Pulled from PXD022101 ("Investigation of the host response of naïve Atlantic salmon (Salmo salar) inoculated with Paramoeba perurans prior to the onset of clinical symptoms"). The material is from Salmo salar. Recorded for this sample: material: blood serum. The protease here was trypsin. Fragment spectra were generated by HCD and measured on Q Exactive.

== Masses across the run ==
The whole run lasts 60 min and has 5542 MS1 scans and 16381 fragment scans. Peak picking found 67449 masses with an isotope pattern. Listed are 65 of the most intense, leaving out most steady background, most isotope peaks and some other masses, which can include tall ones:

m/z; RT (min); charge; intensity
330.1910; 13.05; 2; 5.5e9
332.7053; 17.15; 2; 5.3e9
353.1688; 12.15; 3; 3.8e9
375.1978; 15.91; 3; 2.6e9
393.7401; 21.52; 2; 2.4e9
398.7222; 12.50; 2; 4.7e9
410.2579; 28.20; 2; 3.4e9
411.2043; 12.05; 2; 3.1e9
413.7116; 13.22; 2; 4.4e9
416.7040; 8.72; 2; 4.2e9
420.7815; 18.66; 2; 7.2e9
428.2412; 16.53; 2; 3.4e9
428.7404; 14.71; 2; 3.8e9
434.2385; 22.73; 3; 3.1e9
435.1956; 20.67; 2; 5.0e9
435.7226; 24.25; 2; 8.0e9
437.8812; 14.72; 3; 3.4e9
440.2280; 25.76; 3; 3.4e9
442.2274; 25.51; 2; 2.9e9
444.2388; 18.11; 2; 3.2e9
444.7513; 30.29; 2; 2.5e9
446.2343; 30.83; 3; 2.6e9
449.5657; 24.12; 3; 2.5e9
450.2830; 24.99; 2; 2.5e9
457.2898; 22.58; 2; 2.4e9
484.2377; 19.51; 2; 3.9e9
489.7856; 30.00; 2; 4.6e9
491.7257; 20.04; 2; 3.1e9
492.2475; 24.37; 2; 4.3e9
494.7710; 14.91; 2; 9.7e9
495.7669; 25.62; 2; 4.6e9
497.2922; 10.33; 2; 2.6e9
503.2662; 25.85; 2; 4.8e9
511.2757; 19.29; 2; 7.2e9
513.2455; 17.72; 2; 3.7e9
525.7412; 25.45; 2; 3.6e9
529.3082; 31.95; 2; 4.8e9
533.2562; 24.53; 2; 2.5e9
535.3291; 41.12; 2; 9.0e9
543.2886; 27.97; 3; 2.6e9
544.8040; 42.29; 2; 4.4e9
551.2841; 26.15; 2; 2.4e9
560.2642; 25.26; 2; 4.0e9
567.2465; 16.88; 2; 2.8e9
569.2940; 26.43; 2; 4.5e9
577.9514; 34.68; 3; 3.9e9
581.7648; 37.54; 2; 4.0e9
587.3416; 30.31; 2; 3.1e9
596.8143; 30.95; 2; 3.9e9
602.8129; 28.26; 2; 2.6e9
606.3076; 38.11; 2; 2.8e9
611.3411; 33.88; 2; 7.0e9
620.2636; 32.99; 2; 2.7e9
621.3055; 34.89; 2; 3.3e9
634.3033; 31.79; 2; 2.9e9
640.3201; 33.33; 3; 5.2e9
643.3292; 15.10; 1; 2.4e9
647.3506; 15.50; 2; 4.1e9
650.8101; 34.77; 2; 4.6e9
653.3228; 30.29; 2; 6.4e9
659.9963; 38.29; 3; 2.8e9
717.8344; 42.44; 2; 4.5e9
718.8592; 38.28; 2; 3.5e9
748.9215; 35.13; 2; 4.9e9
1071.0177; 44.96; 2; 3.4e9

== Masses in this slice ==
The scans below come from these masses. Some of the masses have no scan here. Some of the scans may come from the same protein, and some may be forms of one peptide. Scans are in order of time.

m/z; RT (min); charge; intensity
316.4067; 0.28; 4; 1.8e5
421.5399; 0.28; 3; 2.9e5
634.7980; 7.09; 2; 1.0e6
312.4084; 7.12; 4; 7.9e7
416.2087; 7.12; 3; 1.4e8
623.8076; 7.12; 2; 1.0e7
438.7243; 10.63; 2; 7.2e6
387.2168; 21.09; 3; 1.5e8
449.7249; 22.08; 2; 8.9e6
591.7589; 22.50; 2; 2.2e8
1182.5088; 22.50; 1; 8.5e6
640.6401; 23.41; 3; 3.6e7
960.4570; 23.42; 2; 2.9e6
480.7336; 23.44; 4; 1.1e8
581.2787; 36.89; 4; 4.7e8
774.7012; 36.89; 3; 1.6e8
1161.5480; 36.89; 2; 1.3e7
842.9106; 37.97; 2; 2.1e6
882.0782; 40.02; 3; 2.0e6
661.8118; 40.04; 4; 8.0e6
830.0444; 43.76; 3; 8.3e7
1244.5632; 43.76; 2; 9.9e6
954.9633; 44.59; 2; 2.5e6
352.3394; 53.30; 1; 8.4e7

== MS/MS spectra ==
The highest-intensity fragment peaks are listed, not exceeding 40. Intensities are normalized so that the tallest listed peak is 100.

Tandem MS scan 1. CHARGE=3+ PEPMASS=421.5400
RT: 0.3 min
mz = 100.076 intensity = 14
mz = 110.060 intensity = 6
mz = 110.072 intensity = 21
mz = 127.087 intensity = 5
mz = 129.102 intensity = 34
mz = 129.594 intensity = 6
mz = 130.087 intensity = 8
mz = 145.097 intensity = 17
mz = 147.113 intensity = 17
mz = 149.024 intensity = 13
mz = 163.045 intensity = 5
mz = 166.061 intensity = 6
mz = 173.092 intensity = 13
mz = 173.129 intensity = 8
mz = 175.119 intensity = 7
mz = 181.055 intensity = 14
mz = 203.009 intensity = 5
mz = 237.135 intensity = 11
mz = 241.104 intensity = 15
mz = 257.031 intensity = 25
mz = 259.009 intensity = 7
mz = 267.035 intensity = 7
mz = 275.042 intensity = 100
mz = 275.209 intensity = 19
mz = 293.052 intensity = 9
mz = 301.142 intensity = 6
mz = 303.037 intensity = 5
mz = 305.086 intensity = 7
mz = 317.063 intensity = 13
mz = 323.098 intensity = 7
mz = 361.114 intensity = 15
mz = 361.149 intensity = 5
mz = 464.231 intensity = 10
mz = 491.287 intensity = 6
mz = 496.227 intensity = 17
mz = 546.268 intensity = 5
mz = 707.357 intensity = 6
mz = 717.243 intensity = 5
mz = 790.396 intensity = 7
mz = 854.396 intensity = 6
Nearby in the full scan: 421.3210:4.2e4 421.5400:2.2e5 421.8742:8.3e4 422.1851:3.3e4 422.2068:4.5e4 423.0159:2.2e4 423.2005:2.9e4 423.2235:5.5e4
Marked peaks: 147.113 (y1+ +K) | 275.209 (y2+ +K) | 491.287 (y4+ +TD) | 707.357 (y6+ +SE) | 854.396 (y7+ +M(ox)) | 496.227 (y8++ +H) | 173.092 (b2+ +AT) | 129.102 (y1-H2O+) | 130.087 (y1-NH3+) | 129.594 (y2-NH3++) | 790.396 (y7-CH4SO+) | 464.231 (y8-CH4SO++) | 145.097 (a2+) | 110.072 (imm. H)
Match: ATVHM(ox)SETDKK, probability 99%
From: Kininogen (LOC106584303, A0A1S3PBB7)

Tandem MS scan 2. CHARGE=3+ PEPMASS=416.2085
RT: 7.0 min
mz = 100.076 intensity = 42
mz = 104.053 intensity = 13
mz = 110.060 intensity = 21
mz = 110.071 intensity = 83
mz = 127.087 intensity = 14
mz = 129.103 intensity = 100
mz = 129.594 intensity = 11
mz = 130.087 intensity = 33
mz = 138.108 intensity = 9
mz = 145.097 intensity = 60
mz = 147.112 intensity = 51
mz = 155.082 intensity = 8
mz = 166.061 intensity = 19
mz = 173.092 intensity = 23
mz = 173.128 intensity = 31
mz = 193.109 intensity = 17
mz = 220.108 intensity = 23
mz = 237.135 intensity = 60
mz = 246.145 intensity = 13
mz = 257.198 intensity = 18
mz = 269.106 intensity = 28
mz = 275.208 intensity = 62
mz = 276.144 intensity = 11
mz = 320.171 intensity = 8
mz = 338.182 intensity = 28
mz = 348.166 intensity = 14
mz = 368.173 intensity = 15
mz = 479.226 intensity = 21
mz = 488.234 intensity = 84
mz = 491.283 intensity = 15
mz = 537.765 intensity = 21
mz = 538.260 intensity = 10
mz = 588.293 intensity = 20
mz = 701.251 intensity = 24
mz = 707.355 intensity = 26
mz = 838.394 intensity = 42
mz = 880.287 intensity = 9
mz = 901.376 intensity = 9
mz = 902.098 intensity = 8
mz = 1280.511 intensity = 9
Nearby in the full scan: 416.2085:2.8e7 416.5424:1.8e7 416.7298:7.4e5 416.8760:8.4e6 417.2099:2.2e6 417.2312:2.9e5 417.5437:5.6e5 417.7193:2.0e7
Relative to scan 1, this peptide measures about 15.99 Da lighter. Shared peaks include scan 1's b2+, y1+, y2+, y4+ and y6+. Shifted by that mass, divided by the ion's charge: that scan's y7+ to 838.394, y8++ to 488.234.
Marked peaks: 147.112 (y1+ +K) | 275.208 (y2+ +K) | 138.108 (y2++) | 491.283 (y4+ +TD) | 246.145 (y4++) | 707.355 (y6+ +SE) | 838.394 (y7+ +M) | 488.234 (y8++ +H) | 537.765 (y9++ +V) | 588.293 (y10++ +T) | 173.092 (b2+ +AT) | 129.103 (y1-H2O+) | 130.087 (y1-NH3+) | 257.198 (y2-H2O+) | 129.594 (y2-NH3++) | 479.226 (y8-H2O++) | 155.082 (b2-H2O+) | 145.097 (a2+) | 237.135 (internal VH) | 269.106 (internal HM) | 320.171 (internal TVH-H2O) | 338.182 (internal TVH) | 368.173 (internal VHM) | 104.053 (imm. M) | 110.071 (imm. H)
Match: ATVHMSETDKK, probability 99%
From: Kininogen (LOC106584303, A0A1S3PBB7)

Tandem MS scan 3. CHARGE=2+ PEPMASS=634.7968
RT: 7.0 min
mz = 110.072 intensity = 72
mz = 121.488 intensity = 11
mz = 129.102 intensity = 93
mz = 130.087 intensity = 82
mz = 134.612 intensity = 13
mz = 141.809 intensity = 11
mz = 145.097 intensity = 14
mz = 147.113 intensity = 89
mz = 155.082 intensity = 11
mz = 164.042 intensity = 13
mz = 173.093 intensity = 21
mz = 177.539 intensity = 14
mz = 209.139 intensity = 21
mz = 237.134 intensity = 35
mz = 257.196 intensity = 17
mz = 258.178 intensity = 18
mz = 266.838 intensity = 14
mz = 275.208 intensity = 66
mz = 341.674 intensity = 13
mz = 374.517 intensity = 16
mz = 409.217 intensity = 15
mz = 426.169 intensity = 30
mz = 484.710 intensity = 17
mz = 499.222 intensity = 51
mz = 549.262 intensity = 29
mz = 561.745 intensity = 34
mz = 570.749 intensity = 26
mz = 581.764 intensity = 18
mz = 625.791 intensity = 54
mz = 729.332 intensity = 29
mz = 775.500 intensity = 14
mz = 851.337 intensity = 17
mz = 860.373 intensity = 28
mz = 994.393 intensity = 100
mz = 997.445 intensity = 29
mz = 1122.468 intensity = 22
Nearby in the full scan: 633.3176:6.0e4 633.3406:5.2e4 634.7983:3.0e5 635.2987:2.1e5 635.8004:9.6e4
Compared with scan 2, the neutral mass is about 21.98 Da heavier. Recurring here: that scan's b2+, y1+ and y2+. Moved by the same mass, divided by the ion's charge: scan 2's y6+ to 729.332, y7+ to 860.373, y8++ to 499.222.
Marked peaks: 147.113 (y1+ +K) | 275.208 (y2+ +K) | 729.332 (y6+) | 860.373 (y7+ +M) | 997.445 (y8+ +H) | 499.222 (y8++) | 173.093 (b2+ +AT) | 409.217 (b4+ +VH) | 994.393 (b9+) | 1122.468 (b10+ +K) | 561.745 (b10++) | 129.102 (y1-H2O+) | 130.087 (y1-NH3+) | 257.196 (y2-H2O+) | 258.178 (y2-NH3+) | 155.082 (b2-H2O+) | 145.097 (a2+) | 625.791 (prec-H2O++) | 209.139 (internal VH-CO) | 237.134 (internal VH) | 110.072 (imm. H)
Match: ATVHMSETDKK and a sodium ion in place of a proton (+21.982 Da), position not fixed by the fragments, probability 90%
From: Kininogen (LOC106584303, A0A1S3PBB7)

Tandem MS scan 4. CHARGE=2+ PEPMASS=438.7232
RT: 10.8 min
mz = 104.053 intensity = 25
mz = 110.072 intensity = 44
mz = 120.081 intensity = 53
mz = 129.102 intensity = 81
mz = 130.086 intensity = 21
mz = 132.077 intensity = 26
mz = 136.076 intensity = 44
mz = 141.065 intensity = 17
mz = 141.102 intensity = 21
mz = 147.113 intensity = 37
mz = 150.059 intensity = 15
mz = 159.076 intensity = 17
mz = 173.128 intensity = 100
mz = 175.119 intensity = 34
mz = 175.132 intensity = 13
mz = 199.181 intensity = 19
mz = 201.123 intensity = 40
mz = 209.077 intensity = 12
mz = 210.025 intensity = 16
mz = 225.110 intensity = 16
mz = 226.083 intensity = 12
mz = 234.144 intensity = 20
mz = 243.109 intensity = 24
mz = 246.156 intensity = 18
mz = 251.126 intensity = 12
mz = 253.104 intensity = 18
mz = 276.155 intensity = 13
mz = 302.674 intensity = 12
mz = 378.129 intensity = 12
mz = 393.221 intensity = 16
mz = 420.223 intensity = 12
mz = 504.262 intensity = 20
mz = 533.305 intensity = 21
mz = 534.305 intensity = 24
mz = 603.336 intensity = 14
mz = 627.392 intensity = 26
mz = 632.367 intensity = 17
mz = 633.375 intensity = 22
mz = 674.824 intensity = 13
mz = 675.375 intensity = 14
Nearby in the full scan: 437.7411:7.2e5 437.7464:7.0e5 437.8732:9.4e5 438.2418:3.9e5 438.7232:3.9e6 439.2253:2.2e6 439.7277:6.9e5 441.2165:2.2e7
Marked peaks: no assignments
Match: no confident match

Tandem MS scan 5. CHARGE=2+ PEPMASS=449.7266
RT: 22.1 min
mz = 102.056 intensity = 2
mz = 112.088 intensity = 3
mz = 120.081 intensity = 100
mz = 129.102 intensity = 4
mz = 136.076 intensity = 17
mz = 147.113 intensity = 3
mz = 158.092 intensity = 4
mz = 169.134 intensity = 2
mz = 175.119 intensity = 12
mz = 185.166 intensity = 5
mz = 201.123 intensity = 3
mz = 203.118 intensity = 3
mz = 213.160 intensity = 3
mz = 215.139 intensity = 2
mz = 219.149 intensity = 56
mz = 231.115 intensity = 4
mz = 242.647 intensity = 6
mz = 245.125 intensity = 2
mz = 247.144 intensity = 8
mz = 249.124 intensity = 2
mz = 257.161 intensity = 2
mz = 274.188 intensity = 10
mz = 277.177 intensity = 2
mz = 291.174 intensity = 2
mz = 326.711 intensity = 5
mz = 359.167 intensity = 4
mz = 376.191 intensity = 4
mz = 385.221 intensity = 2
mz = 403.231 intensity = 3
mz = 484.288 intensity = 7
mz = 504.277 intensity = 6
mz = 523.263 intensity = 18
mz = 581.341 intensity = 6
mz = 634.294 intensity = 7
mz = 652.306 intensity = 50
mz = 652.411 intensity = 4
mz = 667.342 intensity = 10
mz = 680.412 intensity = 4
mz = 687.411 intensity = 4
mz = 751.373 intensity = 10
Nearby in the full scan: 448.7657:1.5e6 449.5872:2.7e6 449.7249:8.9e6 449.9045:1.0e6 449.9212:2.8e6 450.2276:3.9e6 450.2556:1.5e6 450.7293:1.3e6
Marked peaks: 175.119 (y1+ +R) | 652.306 (y5+) | 751.373 (y6+ +V) | 247.144 (b2+ +FV) | 376.191 (b3+ +E) | 523.263 (b4+ +F) | 158.092 (y1-NH3+) | 245.125 (y2-NH3+) | 359.167 (y3-NH3+) | 634.294 (y5-H2O+) | 219.149 (a2+) | 102.056 (imm. E) | 112.088 (imm. R-NH3) | 120.081 (imm. F)
Match: FVEFNSR, probability 99%
From: Kininogen (LOC106584303, A0A1S3PBB7)

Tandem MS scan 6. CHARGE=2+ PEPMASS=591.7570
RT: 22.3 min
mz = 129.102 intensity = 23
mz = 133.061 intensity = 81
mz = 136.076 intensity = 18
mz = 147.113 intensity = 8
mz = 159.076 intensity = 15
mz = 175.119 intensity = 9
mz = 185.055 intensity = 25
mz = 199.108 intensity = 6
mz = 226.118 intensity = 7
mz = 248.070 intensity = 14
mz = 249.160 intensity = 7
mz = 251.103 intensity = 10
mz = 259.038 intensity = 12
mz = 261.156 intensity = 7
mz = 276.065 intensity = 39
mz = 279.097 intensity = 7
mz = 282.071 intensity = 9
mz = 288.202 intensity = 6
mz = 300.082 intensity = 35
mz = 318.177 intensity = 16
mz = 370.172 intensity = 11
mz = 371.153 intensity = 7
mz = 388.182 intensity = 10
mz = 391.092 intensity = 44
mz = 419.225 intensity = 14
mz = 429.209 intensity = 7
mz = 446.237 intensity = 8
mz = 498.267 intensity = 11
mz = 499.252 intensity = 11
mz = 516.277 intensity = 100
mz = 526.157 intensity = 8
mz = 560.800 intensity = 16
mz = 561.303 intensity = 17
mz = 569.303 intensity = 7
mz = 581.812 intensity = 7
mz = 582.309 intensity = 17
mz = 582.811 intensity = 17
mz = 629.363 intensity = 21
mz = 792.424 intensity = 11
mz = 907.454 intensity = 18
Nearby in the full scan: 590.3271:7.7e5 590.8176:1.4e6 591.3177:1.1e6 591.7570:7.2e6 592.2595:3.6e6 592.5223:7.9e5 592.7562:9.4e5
Marked peaks: 147.113 (y1+ +K) | 261.156 (y2+ +N) | 318.177 (y3+ +G) | 419.225 (y4+ +T) | 516.277 (y5+ +P) | 629.363 (y6+ +L) | 792.424 (y7+ +Y) | 907.454 (y8+ +D) | 276.065 (b2+ +DC(cam)) | 391.092 (b3+ +D) | 129.102 (y1-H2O+) | 498.267 (y5-H2O+) | 499.252 (y5-NH3+) | 248.070 (a2+) | 159.076 (internal TG) | 199.108 (internal PT) | 251.103 (internal DY-CO) | 279.097 (internal DY) | 370.172 (internal PTGN) | 136.076 (imm. Y)
Match: DC(cam)DYLPTGNK, probability 99%
From: Kininogen (LOC106584303, A0A1S3PBB7)

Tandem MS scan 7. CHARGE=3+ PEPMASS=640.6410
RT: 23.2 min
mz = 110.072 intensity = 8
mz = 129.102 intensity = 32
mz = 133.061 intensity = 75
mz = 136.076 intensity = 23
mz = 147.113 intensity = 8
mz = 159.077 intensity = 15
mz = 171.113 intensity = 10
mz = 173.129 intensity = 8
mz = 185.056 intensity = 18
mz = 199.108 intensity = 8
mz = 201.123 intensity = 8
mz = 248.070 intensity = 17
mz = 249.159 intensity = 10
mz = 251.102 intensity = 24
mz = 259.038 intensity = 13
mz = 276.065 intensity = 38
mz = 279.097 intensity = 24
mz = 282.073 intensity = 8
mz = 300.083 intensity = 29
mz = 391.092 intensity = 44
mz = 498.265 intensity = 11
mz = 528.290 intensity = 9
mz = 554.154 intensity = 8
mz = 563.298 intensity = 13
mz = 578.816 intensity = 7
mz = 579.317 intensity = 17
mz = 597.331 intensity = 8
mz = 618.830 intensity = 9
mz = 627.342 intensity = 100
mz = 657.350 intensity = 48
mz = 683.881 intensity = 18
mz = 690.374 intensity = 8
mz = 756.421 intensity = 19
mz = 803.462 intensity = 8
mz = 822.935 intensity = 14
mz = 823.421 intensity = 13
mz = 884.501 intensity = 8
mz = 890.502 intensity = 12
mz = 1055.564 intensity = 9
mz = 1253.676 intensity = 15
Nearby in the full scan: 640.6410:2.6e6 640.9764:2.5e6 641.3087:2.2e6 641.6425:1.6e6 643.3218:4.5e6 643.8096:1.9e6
Compared with scan 6, the neutral mass is about 737.40 Da heavier. The peaks in common include that scan's b2+, b3+ and y1+. Shifted by that mass: that scan's y5+ to 1253.676 (y11+ here).
Marked peaks: 147.113 (y1+ +K) | 657.350 (y5+) | 756.421 (y6+ +V) | 528.290 (y9++ +GNK) | 578.816 (y10++ +T) | 1253.676 (y11+ +P) | 627.342 (y11++) | 683.881 (y12++ +L) | 822.935 (y14++ +DY) | 276.065 (b2+ +DC(cam)) | 391.092 (b3+ +D) | 554.154 (b4+ +Y) | 129.102 (y1-H2O+) | 618.830 (y11-NH3++) | 248.070 (a2+) | 159.077 (internal TG) | 171.113 (internal PT-CO) | 199.108 (internal PT) | 251.102 (internal DY-CO) | 279.097 (internal DY) | 498.265 (internal PTGNK) | 597.331 (internal PTGNKV) | 136.076 (imm. Y)
Match: DC(cam)DYLPTGNKVPRPC(cam)K, probability 99%
From: Kininogen (LOC106584303, A0A1S3PBB7)

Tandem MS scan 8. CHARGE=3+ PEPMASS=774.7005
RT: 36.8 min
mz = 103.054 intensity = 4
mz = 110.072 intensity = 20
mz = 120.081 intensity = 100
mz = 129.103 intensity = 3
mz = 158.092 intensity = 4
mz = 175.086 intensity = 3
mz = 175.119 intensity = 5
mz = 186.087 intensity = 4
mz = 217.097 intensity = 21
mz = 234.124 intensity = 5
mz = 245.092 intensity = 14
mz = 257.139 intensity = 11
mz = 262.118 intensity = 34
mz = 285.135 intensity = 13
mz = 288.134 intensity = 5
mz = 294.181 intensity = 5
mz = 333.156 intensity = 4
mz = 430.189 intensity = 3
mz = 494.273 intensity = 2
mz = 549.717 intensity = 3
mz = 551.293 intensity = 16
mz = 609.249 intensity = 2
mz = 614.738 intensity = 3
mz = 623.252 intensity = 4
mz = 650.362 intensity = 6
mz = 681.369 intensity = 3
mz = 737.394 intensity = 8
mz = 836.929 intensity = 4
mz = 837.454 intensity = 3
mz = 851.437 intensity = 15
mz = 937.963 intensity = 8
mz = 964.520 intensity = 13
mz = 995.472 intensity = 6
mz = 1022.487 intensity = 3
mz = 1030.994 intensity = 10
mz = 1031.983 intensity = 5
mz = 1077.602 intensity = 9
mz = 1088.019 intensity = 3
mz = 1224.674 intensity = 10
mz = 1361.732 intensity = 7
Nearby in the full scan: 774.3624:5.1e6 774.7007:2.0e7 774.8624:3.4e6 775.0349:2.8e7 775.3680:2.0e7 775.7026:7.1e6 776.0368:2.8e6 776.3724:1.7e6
Marked peaks: 175.119 (y1+ +R) | 494.273 (y4+ +FAT) | 551.293 (y5+ +G) | 650.362 (y6+ +V) | 737.394 (y7+ +S) | 851.437 (y8+ +N) | 964.520 (y9+ +L) | 1077.602 (y10+ +I) | 1224.674 (y11+ +F) | 1361.732 (y12+ +H) | 681.369 (y12++) | 836.929 (y15++ +SSH) | 937.963 (y17++ +SD) | 995.472 (y18++ +D) | 1030.994 (y19++ +A) | 1088.019 (y20++ +N) | 262.118 (b2+ +FN) | 333.156 (b3+ +A) | 549.717 (b10++) | 623.252 (b11++ +F) | 158.092 (y1-NH3+) | 1022.487 (y19-NH3++) | 245.092 (b2-NH3+) | 614.738 (b11-NH3++) | 234.124 (a2+) | 186.087 (internal NA) | 257.139 (internal HF-CO) | 285.135 (internal HF) | 110.072 (imm. H) | 120.081 (imm. F)
Match: FNADSDSSHHFILNSVGFATR, probability 99%
From: Kininogen (LOC106584303, A0A1S3PBB7)

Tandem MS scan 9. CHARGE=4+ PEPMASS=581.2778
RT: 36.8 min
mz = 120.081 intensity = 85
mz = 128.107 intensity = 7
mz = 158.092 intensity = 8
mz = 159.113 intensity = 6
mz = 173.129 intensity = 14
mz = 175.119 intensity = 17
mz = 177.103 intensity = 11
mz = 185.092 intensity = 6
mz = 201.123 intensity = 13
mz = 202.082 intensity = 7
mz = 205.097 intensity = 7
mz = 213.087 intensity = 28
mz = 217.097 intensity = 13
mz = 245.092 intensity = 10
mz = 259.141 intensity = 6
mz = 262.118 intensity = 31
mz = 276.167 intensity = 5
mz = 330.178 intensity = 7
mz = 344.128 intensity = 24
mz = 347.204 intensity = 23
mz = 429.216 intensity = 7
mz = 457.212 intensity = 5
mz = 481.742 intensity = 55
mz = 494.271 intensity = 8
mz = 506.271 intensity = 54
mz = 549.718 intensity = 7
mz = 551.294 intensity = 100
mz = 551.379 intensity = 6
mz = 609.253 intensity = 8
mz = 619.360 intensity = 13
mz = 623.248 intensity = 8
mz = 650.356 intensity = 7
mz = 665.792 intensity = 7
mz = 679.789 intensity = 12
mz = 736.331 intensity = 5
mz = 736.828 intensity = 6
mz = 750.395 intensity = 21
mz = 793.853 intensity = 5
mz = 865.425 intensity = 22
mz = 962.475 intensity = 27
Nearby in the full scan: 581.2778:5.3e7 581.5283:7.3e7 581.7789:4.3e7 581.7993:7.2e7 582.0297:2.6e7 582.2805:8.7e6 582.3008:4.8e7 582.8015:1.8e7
The same neutral mass as scan 8, in a different charge state and at about the same time. Recurring here: that scan's b2+, b10++, b11++, y1+, y4+, y5+ and y6+.
Marked peaks: 175.119 (y1+ +R) | 276.167 (y2+ +T) | 347.204 (y3+ +A) | 494.271 (y4+ +F) | 551.294 (y5+ +G) | 650.356 (y6+ +V) | 262.118 (b2+ +FN) | 549.718 (b10++) | 623.248 (b11++ +F) | 679.789 (b12++ +I) | 736.331 (b13++ +L) | 158.092 (y1-NH3+) | 259.141 (y2-NH3+) | 330.178 (y3-NH3+) | 245.092 (b2-NH3+) | 177.103 (internal GF-CO) | 202.082 (internal NS) | 205.097 (internal GF) | 120.081 (imm. F) | 736.828 (b13++ 13C)
Match: FNADSDSSHHFILNSVGFATR, probability 99%
From: Kininogen (LOC106584303, A0A1S3PBB7)
Further peaks fit a co-eluting peptide: VTPDMLPSFR, charge 2, m/z 581.80; its peaks: 201.123 (b2+) | 506.271 (y4+) | 619.360 (y5+) | 750.395 (y6+) | 865.425 (y7+) | 962.475 (y8+)

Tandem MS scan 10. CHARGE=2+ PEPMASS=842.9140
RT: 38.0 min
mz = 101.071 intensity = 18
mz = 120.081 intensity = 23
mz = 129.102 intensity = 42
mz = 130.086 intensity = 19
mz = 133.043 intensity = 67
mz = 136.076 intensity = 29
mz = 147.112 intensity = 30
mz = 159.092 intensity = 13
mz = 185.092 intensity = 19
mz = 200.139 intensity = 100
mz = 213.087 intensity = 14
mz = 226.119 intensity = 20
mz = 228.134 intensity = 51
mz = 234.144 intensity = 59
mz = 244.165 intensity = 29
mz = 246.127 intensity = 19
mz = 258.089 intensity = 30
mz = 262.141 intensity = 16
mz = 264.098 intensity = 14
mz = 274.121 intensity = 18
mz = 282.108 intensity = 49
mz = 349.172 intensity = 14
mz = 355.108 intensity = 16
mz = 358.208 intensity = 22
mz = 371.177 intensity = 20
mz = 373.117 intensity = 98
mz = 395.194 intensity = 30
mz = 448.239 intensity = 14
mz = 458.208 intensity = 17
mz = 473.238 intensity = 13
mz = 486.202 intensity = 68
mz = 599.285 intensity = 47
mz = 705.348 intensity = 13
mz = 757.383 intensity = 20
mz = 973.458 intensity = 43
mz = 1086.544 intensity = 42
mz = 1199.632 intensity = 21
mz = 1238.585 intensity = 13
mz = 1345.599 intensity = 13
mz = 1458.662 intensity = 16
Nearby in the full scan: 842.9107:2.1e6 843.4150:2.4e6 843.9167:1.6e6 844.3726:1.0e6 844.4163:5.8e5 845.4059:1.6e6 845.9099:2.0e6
Marked peaks: 147.112 (y1+ +K) | 244.165 (y2+ +P) | 358.208 (y3+ +N) | 473.238 (y4+ +D) | 757.383 (y7+ +VNA) | 973.458 (y9+ +SE) | 1086.544 (y10+ +I) | 1199.632 (y11+ +I) | 213.087 (b2+ +DP) | 373.117 (b3+ +C(cam)) | 486.202 (b4+ +L) | 599.285 (b5+ +I) | 129.102 (y1-H2O+) | 130.086 (y1-NH3+) | 355.108 (b3-H2O+) | 185.092 (a2+) | 458.208 (a4+) | 246.127 (internal C(cam)L-CO) | 258.089 (internal PC(cam)) | 274.121 (internal C(cam)L) | 371.177 (internal PC(cam)L) | 133.043 (imm. C(cam))
Match: DPC(cam)LIISEVNADNPK, probability 99%
From: Uncharacterized protein si:ch211-183d21.1 (si:ch211-183d21.1, A0A1S3NFZ3)

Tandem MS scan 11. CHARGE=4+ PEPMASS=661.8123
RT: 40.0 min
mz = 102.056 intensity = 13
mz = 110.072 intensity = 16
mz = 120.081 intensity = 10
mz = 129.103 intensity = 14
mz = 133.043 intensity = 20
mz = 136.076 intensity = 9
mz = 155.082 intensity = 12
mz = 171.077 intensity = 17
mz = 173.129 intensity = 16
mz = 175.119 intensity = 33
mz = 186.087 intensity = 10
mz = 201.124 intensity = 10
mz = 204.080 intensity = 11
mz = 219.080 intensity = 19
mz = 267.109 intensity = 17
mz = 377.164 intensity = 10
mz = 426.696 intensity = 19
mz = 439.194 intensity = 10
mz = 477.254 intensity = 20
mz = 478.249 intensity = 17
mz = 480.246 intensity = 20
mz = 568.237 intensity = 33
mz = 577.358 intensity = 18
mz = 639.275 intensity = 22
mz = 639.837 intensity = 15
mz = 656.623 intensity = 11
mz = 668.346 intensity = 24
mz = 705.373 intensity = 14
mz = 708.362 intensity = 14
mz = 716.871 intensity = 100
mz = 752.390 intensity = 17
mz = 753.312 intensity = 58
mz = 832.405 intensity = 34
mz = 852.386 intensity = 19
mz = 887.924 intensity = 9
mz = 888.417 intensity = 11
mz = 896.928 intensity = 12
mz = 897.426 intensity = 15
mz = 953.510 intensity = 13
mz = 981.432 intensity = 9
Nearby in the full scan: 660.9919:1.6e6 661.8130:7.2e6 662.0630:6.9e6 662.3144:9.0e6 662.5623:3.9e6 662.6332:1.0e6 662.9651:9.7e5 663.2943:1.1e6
Marked peaks: 175.119 (y1+ +R) | 577.358 (y4+ +VFR) | 477.254 (y7++ +NFD) | 639.837 (y10++ +PLD) | 668.346 (y11++ +G) | 716.871 (y12++ +P) | 478.249 (y12+++) | 752.390 (y13++ +A) | 832.405 (y14++ +C(cam)) | 896.928 (y15++ +E) | 267.109 (b2+ +HE) | 439.194 (b4+ +TA) | 568.237 (b5+ +E) | 639.275 (b6+ +A) | 753.312 (b7+ +N) | 377.164 (b7++) | 852.386 (b8+ +V) | 426.696 (b8++) | 981.432 (b9+ +E) | 708.362 (y12-NH3++) | 887.924 (y15-H2O++) | 888.417 (y15-NH3++) | 155.082 (internal PG) | 186.087 (internal AN) | 480.246 (internal PGPLD) | 102.056 (imm. E) | 110.072 (imm. H) | 120.081 (imm. F) | 133.043 (imm. C(cam)) | 897.426 (y15++ 13C)
Match: HETAEANVEC(cam)APGPLDNFDVFRR, probability 99%
From: Kininogen (LOC106584303, A0A1S3PBB7)

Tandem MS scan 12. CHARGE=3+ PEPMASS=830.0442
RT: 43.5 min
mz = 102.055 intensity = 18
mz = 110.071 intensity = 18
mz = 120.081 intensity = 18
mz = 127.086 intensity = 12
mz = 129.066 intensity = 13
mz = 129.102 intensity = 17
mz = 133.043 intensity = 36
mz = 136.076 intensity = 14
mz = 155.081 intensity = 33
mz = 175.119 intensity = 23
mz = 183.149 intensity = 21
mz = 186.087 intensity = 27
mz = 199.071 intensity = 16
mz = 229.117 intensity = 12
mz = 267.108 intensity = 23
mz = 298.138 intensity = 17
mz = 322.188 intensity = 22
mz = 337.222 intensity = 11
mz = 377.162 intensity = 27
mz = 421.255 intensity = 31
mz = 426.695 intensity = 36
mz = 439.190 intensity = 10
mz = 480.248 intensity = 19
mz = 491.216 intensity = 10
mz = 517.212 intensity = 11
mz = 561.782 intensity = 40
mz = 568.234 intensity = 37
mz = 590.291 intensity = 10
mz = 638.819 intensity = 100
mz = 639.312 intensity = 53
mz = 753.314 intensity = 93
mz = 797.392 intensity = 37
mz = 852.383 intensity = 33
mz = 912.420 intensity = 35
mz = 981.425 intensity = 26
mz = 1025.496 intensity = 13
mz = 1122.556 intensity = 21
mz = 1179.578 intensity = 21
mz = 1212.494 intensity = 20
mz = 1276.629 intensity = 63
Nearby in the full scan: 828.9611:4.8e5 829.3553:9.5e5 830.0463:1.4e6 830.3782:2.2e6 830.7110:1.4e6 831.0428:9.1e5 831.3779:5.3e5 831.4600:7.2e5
Against scan 11, the neutral mass is about 156.11 Da lighter. Shared peaks include scan 11's b4+, b5+, b7+, b7++, b8+, b8++, b9+ and y1+. Shifted by that mass, divided by the ion's charge: scan 11's y4+ to 421.255 (y3+ here), y10++ to 561.782 (y9++ here), y11++ to 590.291 (y10++ here), y12++ to 638.819 (y11++ here).
Marked peaks: 175.119 (y1+ +R) | 322.188 (y2+ +F) | 421.255 (y3+ +V) | 797.392 (y6+ +NFD) | 912.420 (y7+ +D) | 1025.496 (y8+ +L) | 1122.556 (y9+ +P) | 561.782 (y9++) | 1179.578 (y10+ +G) | 590.291 (y10++) | 1276.629 (y11+ +P) | 638.819 (y11++) | 267.108 (b2+ +HE) | 439.190 (b4+ +TA) | 568.234 (b5+ +E) | 753.314 (b7+ +AN) | 377.162 (b7++) | 852.383 (b8+ +V) | 426.695 (b8++) | 981.425 (b9+ +E) | 491.216 (b9++) | 1212.494 (b11+ +C(cam)A) | 127.086 (internal PG-CO) | 155.081 (internal PG) | 186.087 (internal AN) | 229.117 (internal VE) | 102.055 (imm. E) | 110.071 (imm. H) | 120.081 (imm. F) | 133.043 (imm. C(cam))
Match: HETAEANVEC(cam)APGPLDNFDVFR, probability 99%
From: Kininogen (LOC106584303, A0A1S3PBB7)

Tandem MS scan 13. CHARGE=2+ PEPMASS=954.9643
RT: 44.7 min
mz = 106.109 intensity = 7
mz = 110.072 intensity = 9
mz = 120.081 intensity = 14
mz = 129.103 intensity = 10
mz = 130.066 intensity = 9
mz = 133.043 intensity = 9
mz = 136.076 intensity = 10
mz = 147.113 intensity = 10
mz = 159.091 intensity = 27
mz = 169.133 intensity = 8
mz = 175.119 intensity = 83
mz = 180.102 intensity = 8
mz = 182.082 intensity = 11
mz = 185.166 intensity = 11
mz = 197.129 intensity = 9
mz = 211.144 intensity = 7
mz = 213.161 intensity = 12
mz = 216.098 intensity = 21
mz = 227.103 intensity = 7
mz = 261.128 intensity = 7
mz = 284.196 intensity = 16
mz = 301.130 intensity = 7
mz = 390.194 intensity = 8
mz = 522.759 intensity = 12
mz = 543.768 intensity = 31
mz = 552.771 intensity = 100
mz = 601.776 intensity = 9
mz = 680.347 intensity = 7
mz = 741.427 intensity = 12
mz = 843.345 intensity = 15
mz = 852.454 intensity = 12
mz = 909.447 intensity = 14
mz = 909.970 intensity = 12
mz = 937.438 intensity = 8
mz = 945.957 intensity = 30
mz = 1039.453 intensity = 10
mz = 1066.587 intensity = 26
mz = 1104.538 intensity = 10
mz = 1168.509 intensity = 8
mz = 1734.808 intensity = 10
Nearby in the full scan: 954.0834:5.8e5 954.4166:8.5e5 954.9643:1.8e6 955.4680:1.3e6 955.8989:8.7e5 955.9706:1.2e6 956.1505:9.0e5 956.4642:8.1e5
Marked peaks: 175.119 (y1+ +R) | 741.427 (y7+) | 1066.587 (y10+ +PVE) | 213.161 (b2+ +VL) | 284.196 (b3+ +A) | 843.345 (b7+) | 1039.453 (b9+ +PV) | 1168.509 (b10+ +E) | 1734.808 (b16+) | 852.454 (y8-H2O+) | 601.776 (y11-NH3++) | 185.166 (a2+) | 945.957 (prec-H2O++) | 169.133 (internal PV-CO) | 197.129 (internal PV) | 120.081 (imm. F) | 133.043 (imm. C(cam))
Match: VLAVFC(cam)DPVEAPVVAER + a calcium ion in place of two protons (+37.947 Da) (site open), probability 40%
From: Kininogen (LOC106584303, A0A1S3PBB7), if the peptide is right

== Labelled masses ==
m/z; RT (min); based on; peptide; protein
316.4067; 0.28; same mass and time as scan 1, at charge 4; ATVHM(ox)SETDKK; LOC106584303
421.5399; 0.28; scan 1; ATVHM(ox)SETDKK; LOC106584303
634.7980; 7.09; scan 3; ATVHMSETDKK plus a sodium ion in place of a proton (+21.982 Da), site not determined; LOC106584303
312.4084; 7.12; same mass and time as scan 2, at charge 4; ATVHMSETDKK; LOC106584303
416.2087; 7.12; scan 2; ATVHMSETDKK; LOC106584303
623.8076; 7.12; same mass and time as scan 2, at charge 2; ATVHMSETDKK; LOC106584303
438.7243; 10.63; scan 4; not assigned; -
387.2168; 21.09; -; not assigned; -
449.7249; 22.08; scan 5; FVEFNSR; LOC106584303
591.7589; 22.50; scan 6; DC(cam)DYLPTGNK; LOC106584303
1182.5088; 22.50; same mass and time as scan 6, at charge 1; DC(cam)DYLPTGNK; LOC106584303
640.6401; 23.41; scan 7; DC(cam)DYLPTGNKVPRPC(cam)K; LOC106584303
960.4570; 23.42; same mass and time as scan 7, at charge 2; DC(cam)DYLPTGNKVPRPC(cam)K; LOC106584303
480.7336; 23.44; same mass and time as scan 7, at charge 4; DC(cam)DYLPTGNKVPRPC(cam)K; LOC106584303
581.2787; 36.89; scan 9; FNADSDSSHHFILNSVGFATR; LOC106584303
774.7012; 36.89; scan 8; FNADSDSSHHFILNSVGFATR; LOC106584303
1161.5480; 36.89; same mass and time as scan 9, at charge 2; FNADSDSSHHFILNSVGFATR; LOC106584303
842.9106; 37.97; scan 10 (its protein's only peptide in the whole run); DPC(cam)LIISEVNADNPK; si:ch211-183d21.1 (rests on one peptide)
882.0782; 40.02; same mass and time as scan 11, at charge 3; HETAEANVEC(cam)APGPLDNFDVFRR; LOC106584303
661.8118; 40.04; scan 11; HETAEANVEC(cam)APGPLDNFDVFRR; LOC106584303
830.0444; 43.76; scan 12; HETAEANVEC(cam)APGPLDNFDVFR; LOC106584303
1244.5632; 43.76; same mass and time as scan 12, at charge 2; HETAEANVEC(cam)APGPLDNFDVFR; LOC106584303
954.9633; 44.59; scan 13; VLAVFC(cam)DPVEAPVVAER with a calcium ion in place of two protons (+37.947 Da); the site is not settled (only a guess); LOC106584303, if the peptide is right
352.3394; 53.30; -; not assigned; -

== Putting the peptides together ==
- Scans 1, 2, 3, 5, 6, 7, 8, 9, 11 and 12: 7 peptides of Kininogen (LOC106584303, A0A1S3PBB7). These scans cover residues 81-87, 101-127, 172-192 and 245-267 of its 375 residues. Scan 13 may belong here too.